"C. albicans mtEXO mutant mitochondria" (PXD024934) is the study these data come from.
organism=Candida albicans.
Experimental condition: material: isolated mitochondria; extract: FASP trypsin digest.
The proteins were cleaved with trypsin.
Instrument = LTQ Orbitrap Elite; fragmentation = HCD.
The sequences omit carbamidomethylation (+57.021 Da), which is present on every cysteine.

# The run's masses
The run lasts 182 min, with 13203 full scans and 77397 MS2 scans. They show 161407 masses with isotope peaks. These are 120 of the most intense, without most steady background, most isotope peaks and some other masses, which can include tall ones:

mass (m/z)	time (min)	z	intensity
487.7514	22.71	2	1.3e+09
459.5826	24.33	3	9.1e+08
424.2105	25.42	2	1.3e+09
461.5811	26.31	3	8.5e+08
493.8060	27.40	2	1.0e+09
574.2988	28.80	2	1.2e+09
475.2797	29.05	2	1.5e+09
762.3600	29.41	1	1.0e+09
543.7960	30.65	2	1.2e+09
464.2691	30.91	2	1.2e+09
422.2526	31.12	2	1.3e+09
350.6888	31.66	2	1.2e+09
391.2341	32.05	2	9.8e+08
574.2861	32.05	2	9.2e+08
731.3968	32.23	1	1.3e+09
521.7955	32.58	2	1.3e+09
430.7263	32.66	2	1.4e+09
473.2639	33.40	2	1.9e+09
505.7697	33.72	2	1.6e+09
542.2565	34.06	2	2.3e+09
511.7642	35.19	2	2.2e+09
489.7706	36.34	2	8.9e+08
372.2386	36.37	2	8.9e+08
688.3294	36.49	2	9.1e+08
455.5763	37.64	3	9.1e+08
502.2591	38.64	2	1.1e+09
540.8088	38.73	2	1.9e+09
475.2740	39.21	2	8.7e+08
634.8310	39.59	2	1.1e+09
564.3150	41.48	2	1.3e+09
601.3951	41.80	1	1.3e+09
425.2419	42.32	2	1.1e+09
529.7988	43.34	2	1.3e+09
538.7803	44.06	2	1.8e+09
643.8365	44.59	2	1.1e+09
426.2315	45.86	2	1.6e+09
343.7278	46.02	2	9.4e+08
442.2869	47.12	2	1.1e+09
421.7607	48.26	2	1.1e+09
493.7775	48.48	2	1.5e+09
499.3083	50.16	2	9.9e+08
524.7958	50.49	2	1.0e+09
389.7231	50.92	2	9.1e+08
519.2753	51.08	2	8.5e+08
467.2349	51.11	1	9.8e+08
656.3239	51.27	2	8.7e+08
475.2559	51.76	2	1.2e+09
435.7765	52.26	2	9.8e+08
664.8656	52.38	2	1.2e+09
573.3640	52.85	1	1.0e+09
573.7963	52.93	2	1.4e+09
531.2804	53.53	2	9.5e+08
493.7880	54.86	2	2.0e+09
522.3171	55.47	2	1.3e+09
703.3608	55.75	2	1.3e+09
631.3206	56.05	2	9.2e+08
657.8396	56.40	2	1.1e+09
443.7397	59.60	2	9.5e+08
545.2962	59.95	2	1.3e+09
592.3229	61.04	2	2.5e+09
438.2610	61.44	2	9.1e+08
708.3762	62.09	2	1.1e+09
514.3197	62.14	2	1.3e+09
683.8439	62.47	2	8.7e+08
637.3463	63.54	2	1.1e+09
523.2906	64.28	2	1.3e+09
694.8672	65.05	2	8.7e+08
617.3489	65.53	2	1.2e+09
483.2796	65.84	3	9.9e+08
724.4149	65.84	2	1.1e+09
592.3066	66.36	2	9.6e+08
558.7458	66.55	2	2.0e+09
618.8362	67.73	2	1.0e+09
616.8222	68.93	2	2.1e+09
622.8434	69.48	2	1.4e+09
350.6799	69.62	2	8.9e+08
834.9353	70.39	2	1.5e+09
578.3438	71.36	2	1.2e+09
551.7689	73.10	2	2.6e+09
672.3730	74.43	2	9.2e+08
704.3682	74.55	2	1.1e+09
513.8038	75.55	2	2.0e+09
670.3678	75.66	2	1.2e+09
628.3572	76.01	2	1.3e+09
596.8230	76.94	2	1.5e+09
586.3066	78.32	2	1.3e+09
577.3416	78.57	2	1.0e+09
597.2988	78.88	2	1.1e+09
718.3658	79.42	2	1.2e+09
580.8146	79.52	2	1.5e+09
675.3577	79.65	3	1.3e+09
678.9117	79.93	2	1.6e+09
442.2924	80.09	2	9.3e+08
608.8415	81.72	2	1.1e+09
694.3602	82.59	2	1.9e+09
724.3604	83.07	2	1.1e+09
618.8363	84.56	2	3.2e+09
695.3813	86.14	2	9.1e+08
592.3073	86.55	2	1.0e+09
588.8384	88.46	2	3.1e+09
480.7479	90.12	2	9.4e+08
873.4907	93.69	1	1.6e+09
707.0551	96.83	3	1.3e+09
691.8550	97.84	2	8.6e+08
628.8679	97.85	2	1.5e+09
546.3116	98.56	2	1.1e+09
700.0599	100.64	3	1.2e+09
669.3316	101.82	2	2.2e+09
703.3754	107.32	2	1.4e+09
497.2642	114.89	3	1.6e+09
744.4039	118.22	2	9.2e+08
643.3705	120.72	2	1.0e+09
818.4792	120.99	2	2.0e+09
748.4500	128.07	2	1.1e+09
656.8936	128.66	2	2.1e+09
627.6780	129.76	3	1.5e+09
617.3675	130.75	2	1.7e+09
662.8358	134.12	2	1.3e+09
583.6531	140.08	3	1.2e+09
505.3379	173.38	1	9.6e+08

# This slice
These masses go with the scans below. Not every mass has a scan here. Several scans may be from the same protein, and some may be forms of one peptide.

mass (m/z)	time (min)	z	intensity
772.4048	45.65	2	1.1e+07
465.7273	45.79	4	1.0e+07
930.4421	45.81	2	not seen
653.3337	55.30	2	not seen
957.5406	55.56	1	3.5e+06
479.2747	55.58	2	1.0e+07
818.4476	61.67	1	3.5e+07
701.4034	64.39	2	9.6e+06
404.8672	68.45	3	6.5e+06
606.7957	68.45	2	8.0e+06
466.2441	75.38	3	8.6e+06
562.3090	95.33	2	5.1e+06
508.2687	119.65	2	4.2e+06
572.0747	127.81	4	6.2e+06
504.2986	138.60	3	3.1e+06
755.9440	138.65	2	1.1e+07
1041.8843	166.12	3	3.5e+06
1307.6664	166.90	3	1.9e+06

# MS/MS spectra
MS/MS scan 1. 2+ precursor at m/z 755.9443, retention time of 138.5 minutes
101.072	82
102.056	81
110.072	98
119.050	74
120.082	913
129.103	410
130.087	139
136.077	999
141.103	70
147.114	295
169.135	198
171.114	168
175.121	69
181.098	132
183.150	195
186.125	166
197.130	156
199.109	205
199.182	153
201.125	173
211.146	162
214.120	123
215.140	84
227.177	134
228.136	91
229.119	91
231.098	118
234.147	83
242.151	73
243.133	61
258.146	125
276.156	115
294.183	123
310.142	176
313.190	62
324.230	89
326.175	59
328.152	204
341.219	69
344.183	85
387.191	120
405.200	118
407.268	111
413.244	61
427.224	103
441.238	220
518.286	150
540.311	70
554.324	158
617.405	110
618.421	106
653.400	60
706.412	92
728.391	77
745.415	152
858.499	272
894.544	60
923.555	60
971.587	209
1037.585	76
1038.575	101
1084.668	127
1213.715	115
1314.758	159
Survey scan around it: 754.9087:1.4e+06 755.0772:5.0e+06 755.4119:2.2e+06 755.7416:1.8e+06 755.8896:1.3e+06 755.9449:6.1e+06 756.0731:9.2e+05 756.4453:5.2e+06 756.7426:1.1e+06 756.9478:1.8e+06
Candidate sequences:
* VPTELLIQVIEEK (99%)
Fragment assignments: [(101.072, "immonium Q"), (102.056, "immonium E"), (129.103, "y1-H2O"), (130.087, "y1-NH3"), (147.114, "y1"), (169.135, "a2"), (197.130, "b2"), (258.146, "y2-H2O"), (276.156, "y2"), (310.142, "int. PTE-H2O"), (326.175, "int. TEL-H2O"), (328.152, "int. PTE"), (341.219, "int. IQV"), (344.183, "int. TEL"), (387.191, "y3-H2O"), (405.200, "y3"), (427.224, "b4"), (441.238, "int. PTEL"), (518.286, "y4"), (540.311, "b5"), (554.324, "int. PTELL"), (653.400, "b6"), (706.412, "y12²⁺"), (728.391, "y6-NH3"), (745.415, "y6"), (858.499, "y7"), (894.544, "b8"), (971.587, "y8"), (1084.668, "y9"), (1213.715, "y10"), (1314.758, "y11")]

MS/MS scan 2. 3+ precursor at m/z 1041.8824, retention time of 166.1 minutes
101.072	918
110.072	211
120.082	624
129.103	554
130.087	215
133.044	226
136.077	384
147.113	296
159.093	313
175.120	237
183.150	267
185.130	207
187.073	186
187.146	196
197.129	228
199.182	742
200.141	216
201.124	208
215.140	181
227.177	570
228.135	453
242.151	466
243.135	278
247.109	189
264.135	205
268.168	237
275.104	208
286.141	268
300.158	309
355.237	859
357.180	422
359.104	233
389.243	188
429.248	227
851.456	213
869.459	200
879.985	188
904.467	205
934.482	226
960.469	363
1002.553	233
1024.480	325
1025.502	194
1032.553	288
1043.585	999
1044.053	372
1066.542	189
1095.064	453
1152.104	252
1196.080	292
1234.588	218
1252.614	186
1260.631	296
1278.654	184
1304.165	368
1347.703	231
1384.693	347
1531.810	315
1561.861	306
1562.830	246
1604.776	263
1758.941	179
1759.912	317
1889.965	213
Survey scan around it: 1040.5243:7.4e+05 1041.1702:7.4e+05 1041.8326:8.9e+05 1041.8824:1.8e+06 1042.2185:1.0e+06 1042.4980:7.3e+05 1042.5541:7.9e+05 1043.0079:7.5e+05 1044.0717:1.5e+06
Candidate sequences:
* LLQYSTDLGELMGGIAIDSIKEEEKLEK via the M+1 peak (90%)
Fragment assignments: [(101.072, "immonium Q"), (129.103, "y1-H2O"), (130.087, "y1-NH3"), (136.077, "immonium Y"), (147.113, "y1"), (199.182, "a2"), (227.177, "b2"), (228.135, "int. GGI"), (286.141, "int. DLG"), (355.237, "b3"), (389.243, "y3"), (851.456, "y15²⁺"), (879.985, "y16²⁺"), (904.467, "y7"), (934.482, "b8"), (1032.553, "y8"), (1066.542, "y19²⁺"), (1095.064, "y20²⁺"), (1347.703, "y11"), (1384.693, "y25²⁺"), (1531.810, "y13"), (1758.941, "y16"), (1889.965, "y17")]

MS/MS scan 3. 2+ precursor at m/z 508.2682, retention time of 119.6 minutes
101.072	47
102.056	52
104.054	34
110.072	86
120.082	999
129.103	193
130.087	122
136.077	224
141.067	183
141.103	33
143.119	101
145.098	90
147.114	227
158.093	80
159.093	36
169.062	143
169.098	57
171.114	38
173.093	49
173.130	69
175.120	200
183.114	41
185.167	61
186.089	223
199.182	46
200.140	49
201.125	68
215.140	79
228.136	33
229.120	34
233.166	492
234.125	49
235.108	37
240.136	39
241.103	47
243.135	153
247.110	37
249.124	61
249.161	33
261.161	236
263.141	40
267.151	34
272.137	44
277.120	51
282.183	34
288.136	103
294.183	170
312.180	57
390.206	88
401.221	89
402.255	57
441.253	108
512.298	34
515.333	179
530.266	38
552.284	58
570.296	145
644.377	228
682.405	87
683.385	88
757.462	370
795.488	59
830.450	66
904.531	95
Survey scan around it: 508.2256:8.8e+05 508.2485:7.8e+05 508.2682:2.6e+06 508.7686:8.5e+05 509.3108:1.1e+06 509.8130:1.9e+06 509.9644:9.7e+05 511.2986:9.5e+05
Candidate sequences:
* ANFIEFFK (99%)
Fragment assignments: [(102.056, "immonium E"), (120.082, "immonium F"), (129.103, "y1-H2O"), (130.087, "y1-NH3"), (147.114, "y1"), (158.093, "a2"), (169.062, "b2-NH3"), (186.089, "b2"), (294.183, "y2"), (390.206, "int. FIE"), (441.253, "y3"), (552.284, "y4-H2O"), (570.296, "y4"), (683.385, "y5"), (830.450, "y6")]

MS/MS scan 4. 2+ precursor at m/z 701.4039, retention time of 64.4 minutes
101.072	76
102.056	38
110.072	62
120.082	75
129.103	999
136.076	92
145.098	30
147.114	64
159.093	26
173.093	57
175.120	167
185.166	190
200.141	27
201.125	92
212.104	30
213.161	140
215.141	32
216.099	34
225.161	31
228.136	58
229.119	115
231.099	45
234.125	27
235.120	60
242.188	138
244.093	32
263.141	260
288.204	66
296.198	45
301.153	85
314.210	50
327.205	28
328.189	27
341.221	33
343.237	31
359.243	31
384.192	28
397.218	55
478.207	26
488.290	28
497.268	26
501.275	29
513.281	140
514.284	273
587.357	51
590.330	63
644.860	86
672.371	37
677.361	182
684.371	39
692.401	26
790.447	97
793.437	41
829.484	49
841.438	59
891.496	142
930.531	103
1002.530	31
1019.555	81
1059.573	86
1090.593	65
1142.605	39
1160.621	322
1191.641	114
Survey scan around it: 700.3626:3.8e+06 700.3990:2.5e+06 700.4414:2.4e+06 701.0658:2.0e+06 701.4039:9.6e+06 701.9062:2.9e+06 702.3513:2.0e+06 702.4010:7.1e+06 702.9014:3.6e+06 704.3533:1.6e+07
Candidate sequences:
* LKTETEIVELAR (99%)
Fragment assignments: [(102.056, "immonium E"), (175.120, "y1"), (225.161, "b2-NH3"), (242.188, "b2"), (343.237, "b3"), (359.243, "y3"), (488.290, "y4"), (513.281, "b9-H2O²⁺"), (587.357, "y5"), (644.860, "y11²⁺"), (692.401, "precursor-H2O²⁺"), (829.484, "y7"), (930.531, "y8"), (1059.573, "y9"), (1142.605, "y10-H2O"), (1160.621, "y10")]
Probable co-eluting peptide: IVTAQTISGTGSLR (2+, m/z 702.40): b2 213.161, y2 288.204, b3 314.210, y6 590.330, y7 677.361, y8 790.447, y9 891.496, y10 1019.555, y11 1090.593, y12 1191.641

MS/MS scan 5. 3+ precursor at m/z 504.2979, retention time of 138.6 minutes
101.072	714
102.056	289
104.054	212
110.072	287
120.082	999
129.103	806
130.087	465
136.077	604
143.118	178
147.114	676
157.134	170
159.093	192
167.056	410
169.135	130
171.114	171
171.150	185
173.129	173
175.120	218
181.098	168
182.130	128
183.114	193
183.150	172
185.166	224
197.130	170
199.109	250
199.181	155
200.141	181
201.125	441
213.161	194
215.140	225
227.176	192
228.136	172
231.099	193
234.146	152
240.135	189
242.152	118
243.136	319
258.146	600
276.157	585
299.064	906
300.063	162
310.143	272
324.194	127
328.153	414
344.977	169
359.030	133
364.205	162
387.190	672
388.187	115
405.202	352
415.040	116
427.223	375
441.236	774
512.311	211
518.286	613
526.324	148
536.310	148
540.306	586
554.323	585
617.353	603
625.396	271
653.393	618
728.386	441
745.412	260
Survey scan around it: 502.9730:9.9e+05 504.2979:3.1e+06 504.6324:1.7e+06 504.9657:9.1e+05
Same neutral mass as scan 1, at another charge and at about the same time. Recurring here: scan 1's b4, b5, b6, y1, y2, y3, y4 and y6.
Candidate sequences:
* VPTELLIQVIEEK (99%)
Fragment assignments: [(101.072, "immonium Q"), (102.056, "immonium E"), (129.103, "y1-H2O"), (130.087, "y1-NH3"), (147.114, "y1"), (169.135, "a2"), (197.130, "b2"), (258.146, "y2-H2O"), (276.157, "y2"), (310.143, "int. PTE-H2O"), (328.153, "int. PTE"), (364.205, "y6-H2O²⁺"), (387.190, "y3-H2O"), (405.202, "y3"), (427.223, "b4"), (441.236, "int. PTEL"), (512.311, "a5"), (518.286, "y4"), (540.306, "b5"), (554.323, "int. PTELL"), (617.353, "y5"), (625.396, "a6"), (653.393, "b6"), (728.386, "y6-NH3"), (745.412, "y6")]

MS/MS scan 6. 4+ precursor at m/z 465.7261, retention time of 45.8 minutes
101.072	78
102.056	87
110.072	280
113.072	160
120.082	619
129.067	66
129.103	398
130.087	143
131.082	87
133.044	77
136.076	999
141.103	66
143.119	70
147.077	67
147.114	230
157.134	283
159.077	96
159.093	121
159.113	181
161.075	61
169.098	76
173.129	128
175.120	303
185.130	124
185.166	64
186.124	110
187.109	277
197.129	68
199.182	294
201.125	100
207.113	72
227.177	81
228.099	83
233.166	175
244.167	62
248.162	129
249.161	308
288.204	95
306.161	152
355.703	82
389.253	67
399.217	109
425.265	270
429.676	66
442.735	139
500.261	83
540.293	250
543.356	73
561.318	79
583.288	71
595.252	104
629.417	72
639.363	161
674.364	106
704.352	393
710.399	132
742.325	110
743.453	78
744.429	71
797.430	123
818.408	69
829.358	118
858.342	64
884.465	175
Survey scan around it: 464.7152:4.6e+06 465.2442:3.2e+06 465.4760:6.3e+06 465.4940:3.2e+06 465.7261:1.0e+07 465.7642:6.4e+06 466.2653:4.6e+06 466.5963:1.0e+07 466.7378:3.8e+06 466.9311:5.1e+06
Candidate sequences:
* CKGEAGTGDVSSAVDHIR via the M+1 peak (90%)
Fragment assignments: [(102.056, "immonium E"), (110.072, "immonium H"), (133.044, "a1"), (175.120, "y1"), (288.204, "y2"), (355.703, "y6²⁺"), (399.217, "y7²⁺"), (425.265, "y3"), (429.676, "b9-H2O²⁺"), (442.735, "y8²⁺"), (540.293, "y4"), (639.363, "y5"), (710.399, "y6"), (797.430, "y7"), (858.342, "b9-H2O"), (884.465, "y8")]

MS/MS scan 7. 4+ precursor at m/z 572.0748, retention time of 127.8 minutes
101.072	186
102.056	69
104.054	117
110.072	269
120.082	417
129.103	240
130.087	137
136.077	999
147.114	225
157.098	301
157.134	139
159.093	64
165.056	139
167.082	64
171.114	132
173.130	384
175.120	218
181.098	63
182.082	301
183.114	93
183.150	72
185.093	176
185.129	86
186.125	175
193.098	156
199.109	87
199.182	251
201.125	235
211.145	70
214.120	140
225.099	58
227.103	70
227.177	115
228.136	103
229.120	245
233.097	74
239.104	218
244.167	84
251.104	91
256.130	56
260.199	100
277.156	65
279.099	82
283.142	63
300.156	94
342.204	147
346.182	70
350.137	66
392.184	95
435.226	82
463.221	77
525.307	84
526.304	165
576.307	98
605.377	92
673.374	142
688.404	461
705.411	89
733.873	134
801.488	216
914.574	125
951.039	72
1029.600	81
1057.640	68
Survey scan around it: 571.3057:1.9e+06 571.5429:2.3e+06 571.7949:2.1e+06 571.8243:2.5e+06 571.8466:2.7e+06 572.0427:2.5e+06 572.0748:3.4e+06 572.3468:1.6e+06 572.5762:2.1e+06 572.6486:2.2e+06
Candidate sequences:
* SPTVDYLVHSKPEIITMLIK via the M+1 peak (90%)
Fragment assignments: [(102.056, "immonium E"), (104.054, "immonium M"), (110.072, "immonium H"), (129.103, "y1-H2O"), (130.087, "y1-NH3"), (136.077, "immonium Y"), (147.114, "y1"), (157.098, "a2"), (167.082, "b2-H2O"), (185.093, "b2"), (260.199, "y2"), (346.182, "int. ITM"), (392.184, "int. DYL"), (605.377, "y5"), (705.411, "y12²⁺"), (1057.640, "y9")]

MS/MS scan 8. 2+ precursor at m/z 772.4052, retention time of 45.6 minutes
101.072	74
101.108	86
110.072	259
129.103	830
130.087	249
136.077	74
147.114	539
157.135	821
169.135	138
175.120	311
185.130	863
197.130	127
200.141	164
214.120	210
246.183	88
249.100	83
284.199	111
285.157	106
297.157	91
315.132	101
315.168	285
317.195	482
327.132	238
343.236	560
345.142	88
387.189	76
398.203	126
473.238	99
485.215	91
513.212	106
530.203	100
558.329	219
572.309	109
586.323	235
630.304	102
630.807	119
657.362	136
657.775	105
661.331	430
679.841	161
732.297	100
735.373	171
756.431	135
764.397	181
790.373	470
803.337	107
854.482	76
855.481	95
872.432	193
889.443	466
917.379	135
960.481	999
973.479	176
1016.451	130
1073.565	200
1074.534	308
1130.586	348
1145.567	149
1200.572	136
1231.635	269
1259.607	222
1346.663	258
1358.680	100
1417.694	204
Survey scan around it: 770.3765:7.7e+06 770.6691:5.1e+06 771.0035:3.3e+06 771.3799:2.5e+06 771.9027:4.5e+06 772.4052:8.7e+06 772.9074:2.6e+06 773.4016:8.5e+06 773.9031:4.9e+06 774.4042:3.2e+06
Candidate sequences:
* AIVNATTHYNDPVK via the M+1 peak (99%)
Fragment assignments: [(101.108, "immonium K"), (110.072, "immonium H"), (129.103, "y1-H2O"), (130.087, "y1-NH3"), (136.077, "immonium Y"), (147.114, "y1"), (157.135, "a2"), (185.130, "b2"), (246.183, "y2"), (284.199, "b3"), (285.157, "int. VNA"), (327.132, "int. NDP"), (343.236, "y3"), (530.203, "int. HYND"), (572.309, "y5"), (630.304, "y11²⁺"), (630.807, "y11²⁺ iso1"), (679.841, "y12²⁺"), (735.373, "y6"), (872.432, "y7"), (973.479, "y8"), (1074.534, "y9"), (1145.567, "y10"), (1200.572, "b11"), (1259.607, "y11"), (1358.680, "y12")]

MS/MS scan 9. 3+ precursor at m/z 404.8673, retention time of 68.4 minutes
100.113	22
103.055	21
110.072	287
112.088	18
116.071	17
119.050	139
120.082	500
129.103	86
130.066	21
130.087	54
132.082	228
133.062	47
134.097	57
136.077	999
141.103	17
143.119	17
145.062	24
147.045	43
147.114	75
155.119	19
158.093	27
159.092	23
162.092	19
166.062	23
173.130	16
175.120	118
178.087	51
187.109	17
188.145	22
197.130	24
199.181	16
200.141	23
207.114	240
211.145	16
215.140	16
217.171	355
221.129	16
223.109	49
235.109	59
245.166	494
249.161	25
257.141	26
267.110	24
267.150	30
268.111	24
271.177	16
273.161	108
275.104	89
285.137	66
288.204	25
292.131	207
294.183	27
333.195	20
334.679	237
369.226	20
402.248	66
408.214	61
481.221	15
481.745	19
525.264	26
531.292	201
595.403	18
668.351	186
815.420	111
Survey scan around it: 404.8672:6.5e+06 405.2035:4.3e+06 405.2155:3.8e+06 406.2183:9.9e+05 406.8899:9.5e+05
Candidate sequences:
* YSFFHENLR (99%)
Fragment assignments: [(110.072, "immonium H"), (112.088, "immonium R-NH3"), (120.082, "immonium F"), (136.077, "immonium Y"), (158.093, "y1-NH3"), (175.120, "y1"), (207.114, "int. SF-CO"), (223.109, "a2"), (235.109, "int. SF"), (257.141, "y4-H2O²⁺"), (267.110, "int. HE"), (271.177, "y2-NH3"), (285.137, "int. FH"), (288.204, "y2"), (334.679, "y5²⁺"), (402.248, "y3"), (408.214, "y6²⁺"), (481.745, "y7²⁺"), (525.264, "y8²⁺"), (531.292, "y4"), (668.351, "y5"), (815.420, "y6")]

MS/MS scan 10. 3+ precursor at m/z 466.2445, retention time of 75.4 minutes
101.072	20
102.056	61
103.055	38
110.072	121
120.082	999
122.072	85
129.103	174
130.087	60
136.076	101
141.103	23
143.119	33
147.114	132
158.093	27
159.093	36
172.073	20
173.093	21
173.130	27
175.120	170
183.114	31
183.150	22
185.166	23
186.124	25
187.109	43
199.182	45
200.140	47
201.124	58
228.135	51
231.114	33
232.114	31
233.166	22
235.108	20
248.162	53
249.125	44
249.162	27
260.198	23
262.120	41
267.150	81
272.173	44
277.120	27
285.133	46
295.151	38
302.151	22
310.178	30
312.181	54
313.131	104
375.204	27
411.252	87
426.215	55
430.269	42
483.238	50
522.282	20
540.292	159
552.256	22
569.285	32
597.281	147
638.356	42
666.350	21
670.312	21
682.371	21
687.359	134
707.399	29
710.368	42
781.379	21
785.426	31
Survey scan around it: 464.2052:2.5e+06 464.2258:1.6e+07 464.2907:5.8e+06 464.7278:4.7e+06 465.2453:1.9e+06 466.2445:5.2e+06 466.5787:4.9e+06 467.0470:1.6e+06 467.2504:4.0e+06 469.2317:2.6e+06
Candidate sequences:
* NLLDSNTSQYIK via the M+1 peak (60%)
* something unlisted (40%)
Fragment assignments: [(101.072, "immonium Q"), (129.103, "y1-H2O"), (130.087, "y1-NH3"), (136.076, "immonium Y"), (147.114, "y1"), (200.140, "a2"), (228.135, "b2"), (260.198, "y2"), (638.356, "y5")]

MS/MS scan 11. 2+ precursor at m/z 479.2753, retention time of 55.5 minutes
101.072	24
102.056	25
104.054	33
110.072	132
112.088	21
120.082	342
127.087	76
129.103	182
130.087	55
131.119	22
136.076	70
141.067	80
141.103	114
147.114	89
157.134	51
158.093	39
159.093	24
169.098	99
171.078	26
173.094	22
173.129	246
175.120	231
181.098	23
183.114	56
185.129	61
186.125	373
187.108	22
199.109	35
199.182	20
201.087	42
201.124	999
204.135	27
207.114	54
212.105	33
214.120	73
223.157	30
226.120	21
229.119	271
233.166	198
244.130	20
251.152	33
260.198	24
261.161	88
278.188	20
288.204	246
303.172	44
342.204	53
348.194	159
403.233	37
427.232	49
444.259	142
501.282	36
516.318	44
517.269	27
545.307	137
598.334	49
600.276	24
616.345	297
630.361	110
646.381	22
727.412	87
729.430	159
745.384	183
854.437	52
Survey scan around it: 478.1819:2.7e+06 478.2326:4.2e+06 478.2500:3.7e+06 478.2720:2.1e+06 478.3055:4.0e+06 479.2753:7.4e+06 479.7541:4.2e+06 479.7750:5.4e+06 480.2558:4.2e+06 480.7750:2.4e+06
Candidate sequences:
* DLLATPTAR (90%)
Fragment assignments: [(112.088, "immonium R-NH3"), (158.093, "y1-NH3"), (175.120, "y1"), (201.124, "a2"), (214.120, "y4-NH3²⁺"), (229.119, "b2"), (342.204, "b3"), (427.232, "y4-NH3"), (444.259, "y4"), (545.307, "y5"), (598.334, "y6-H2O"), (616.345, "y6"), (729.430, "y7")]

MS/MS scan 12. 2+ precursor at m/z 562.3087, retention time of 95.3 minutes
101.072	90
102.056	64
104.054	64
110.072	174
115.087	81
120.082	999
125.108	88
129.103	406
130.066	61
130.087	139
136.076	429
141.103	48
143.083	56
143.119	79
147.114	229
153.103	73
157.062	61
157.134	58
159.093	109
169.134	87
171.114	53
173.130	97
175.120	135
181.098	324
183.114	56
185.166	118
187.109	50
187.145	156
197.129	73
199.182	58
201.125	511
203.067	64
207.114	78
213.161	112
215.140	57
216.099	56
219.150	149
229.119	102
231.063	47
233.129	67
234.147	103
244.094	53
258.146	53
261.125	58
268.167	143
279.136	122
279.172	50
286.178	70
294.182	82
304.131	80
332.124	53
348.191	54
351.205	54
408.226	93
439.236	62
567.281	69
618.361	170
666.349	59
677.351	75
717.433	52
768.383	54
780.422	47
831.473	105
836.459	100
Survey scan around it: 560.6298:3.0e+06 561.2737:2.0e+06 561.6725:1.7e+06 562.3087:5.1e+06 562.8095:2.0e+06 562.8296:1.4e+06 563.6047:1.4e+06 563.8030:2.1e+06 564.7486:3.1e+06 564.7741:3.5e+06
Candidate sequences:
* FVPYLEIDK (85%)
* something unlisted (15%)
Fragment assignments: [(102.056, "immonium E"), (120.082, "immonium F"), (129.103, "y1-H2O"), (130.087, "y1-NH3"), (136.076, "immonium Y"), (147.114, "y1"), (219.150, "a2"), (439.236, "y7²⁺"), (780.422, "y6")]

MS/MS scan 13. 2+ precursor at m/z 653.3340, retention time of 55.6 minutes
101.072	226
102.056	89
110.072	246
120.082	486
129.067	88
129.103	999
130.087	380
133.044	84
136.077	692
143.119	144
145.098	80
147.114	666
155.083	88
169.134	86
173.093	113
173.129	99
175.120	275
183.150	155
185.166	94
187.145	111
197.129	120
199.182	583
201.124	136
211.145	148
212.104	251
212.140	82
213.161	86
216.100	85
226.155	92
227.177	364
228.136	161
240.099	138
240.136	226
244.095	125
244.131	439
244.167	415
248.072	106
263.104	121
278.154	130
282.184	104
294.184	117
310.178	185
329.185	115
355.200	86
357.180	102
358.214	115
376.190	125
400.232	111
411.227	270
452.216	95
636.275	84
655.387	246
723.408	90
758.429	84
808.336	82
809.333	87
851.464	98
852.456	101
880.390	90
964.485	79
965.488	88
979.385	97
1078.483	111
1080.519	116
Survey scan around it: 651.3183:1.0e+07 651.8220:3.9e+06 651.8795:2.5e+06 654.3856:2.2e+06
Candidate sequences: unknown

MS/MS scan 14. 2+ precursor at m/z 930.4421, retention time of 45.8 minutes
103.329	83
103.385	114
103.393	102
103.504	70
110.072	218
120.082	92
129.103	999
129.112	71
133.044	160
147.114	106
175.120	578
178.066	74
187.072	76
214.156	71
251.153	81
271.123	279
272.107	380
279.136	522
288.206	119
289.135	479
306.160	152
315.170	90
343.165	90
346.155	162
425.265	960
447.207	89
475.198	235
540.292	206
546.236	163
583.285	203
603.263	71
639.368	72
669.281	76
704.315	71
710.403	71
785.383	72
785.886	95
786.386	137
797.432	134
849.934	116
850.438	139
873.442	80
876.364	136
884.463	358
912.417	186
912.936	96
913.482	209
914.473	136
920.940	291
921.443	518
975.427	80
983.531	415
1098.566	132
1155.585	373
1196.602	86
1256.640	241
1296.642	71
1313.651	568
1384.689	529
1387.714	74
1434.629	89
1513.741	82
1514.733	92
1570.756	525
Candidate sequences:
* CKGEAGTGDVSSAVDHIR via the M+1 peak (99%)
Fragment assignments: [(110.072, "immonium H"), (133.044, "a1"), (175.120, "y1"), (187.072, "int. GE"), (251.153, "int. HI"), (271.123, "b2-H2O"), (272.107, "b2-NH3"), (288.206, "y2"), (289.135, "b2"), (315.170, "int. KGE"), (346.155, "b3"), (425.265, "y3"), (447.207, "a4"), (475.198, "b4"), (540.292, "y4"), (546.236, "b5"), (603.263, "b6"), (639.368, "y5"), (704.315, "b7"), (710.403, "y6"), (785.886, "y16²⁺"), (786.386, "y16²⁺ iso1"), (797.432, "y7"), (849.934, "y17²⁺"), (850.438, "y17²⁺ iso1"), (876.364, "b9"), (884.463, "y8"), (920.940, "precursor-H2O²⁺"), (921.443, "precursor-NH3²⁺"), (975.427, "b10"), (983.531, "y9"), (1098.566, "y10"), (1155.585, "y11"), (1256.640, "y12"), (1296.642, "y13-NH3"), (1313.651, "y13"), (1384.689, "y14"), (1434.629, "b15"), (1513.741, "y15"), (1514.733, "y15 iso1"), (1570.756, "y16")]

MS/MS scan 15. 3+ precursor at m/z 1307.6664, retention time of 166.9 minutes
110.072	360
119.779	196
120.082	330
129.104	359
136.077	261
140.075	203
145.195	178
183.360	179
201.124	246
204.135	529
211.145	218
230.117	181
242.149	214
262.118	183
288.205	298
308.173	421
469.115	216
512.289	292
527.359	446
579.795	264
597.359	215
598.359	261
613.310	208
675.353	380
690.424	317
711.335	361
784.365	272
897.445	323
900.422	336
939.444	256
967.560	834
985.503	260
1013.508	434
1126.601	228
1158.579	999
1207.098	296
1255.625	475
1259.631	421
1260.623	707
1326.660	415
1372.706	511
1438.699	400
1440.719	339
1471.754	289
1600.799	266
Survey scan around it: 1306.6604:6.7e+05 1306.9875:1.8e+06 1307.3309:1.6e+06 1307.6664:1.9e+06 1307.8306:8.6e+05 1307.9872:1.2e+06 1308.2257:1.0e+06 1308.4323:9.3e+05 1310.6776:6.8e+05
Candidate sequences:
* IGHFTESQILEALGVDYIDESEVLTPADTVYHIDK via the M+3 peak (90%)
Fragment assignments: [(110.072, "immonium H"), (120.082, "immonium F"), (129.104, "y1-H2O"), (136.077, "immonium Y"), (201.124, "int. TV"), (242.149, "int. QI"), (308.173, "b3"), (512.289, "y4"), (579.795, "y10²⁺"), (675.353, "y5"), (900.422, "b8"), (985.503, "b18-NH3²⁺"), (1013.508, "b9"), (1126.601, "b10"), (1158.579, "y10"), (1255.625, "b11"), (1259.631, "y11"), (1326.660, "b12"), (1372.706, "y12"), (1471.754, "y13"), (1600.799, "y14")]

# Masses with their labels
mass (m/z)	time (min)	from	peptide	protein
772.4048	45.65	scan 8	AIVNATTHYNDPVK via the M+1 peak	SNZ1
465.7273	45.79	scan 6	CKGEAGTGDVSSAVDHIR via the M+1 peak	SNZ1
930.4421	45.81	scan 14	CKGEAGTGDVSSAVDHIR via the M+1 peak	SNZ1
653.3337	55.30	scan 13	no label	-
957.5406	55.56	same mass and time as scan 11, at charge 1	DLLATPTAR	DUF3533 domain-containing protein (A0A1D8PJL4)
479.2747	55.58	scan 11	DLLATPTAR	DUF3533 domain-containing protein (A0A1D8PJL4)
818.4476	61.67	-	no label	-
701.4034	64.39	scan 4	LKTETEIVELAR	SNZ1
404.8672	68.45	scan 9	YSFFHENLR	DUF3533 domain-containing protein (A0A1D8PJL4)
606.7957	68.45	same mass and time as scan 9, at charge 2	YSFFHENLR	DUF3533 domain-containing protein (A0A1D8PJL4)
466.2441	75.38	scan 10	NLLDSNTSQYIK via the M+1 peak (uncertain)	Uncharacterized protein (A0A1D8PGZ4), if the peptide is right
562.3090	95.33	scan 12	FVPYLEIDK	Uncharacterized protein (A0A1D8PGZ4)
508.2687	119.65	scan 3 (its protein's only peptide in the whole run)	ANFIEFFK	HYM1 (rests on one peptide)
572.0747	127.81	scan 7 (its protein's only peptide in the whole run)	SPTVDYLVHSKPEIITMLIK via the M+1 peak	HYM1 (rests on one peptide)
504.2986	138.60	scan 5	VPTELLIQVIEEK	SNZ1
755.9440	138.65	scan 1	VPTELLIQVIEEK	SNZ1
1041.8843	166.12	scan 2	LLQYSTDLGELMGGIAIDSIKEEEKLEK via the M+1 peak	SNZ1
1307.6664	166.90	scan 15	IGHFTESQILEALGVDYIDESEVLTPADTVYHIDK via the M+3 peak	SNZ1

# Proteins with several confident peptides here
- Scans 1, 2, 4, 5, 6, 8, 14 and 15: 6 peptides of pyridoxal 5'-phosphate synthase (glutamine hydrolyzing) (SNZ1, Q5AIA6). These scans cover residues 81-115, 145-162, 174-185, 189-201 and 248-289 of its 292 residues.
- Scans 3 and 7: 2 peptides of Hym1p (HYM1, Q5AHK0). These scans cover residues 112-131 and 299-306 of its 337 residues.
- Scans 9 and 11: 2 peptides of DUF3533 domain-containing protein (CAALFM_C303110WA, A0A1D8PJL4). These scans cover residues 77-85 and 151-159 of its 511 residues.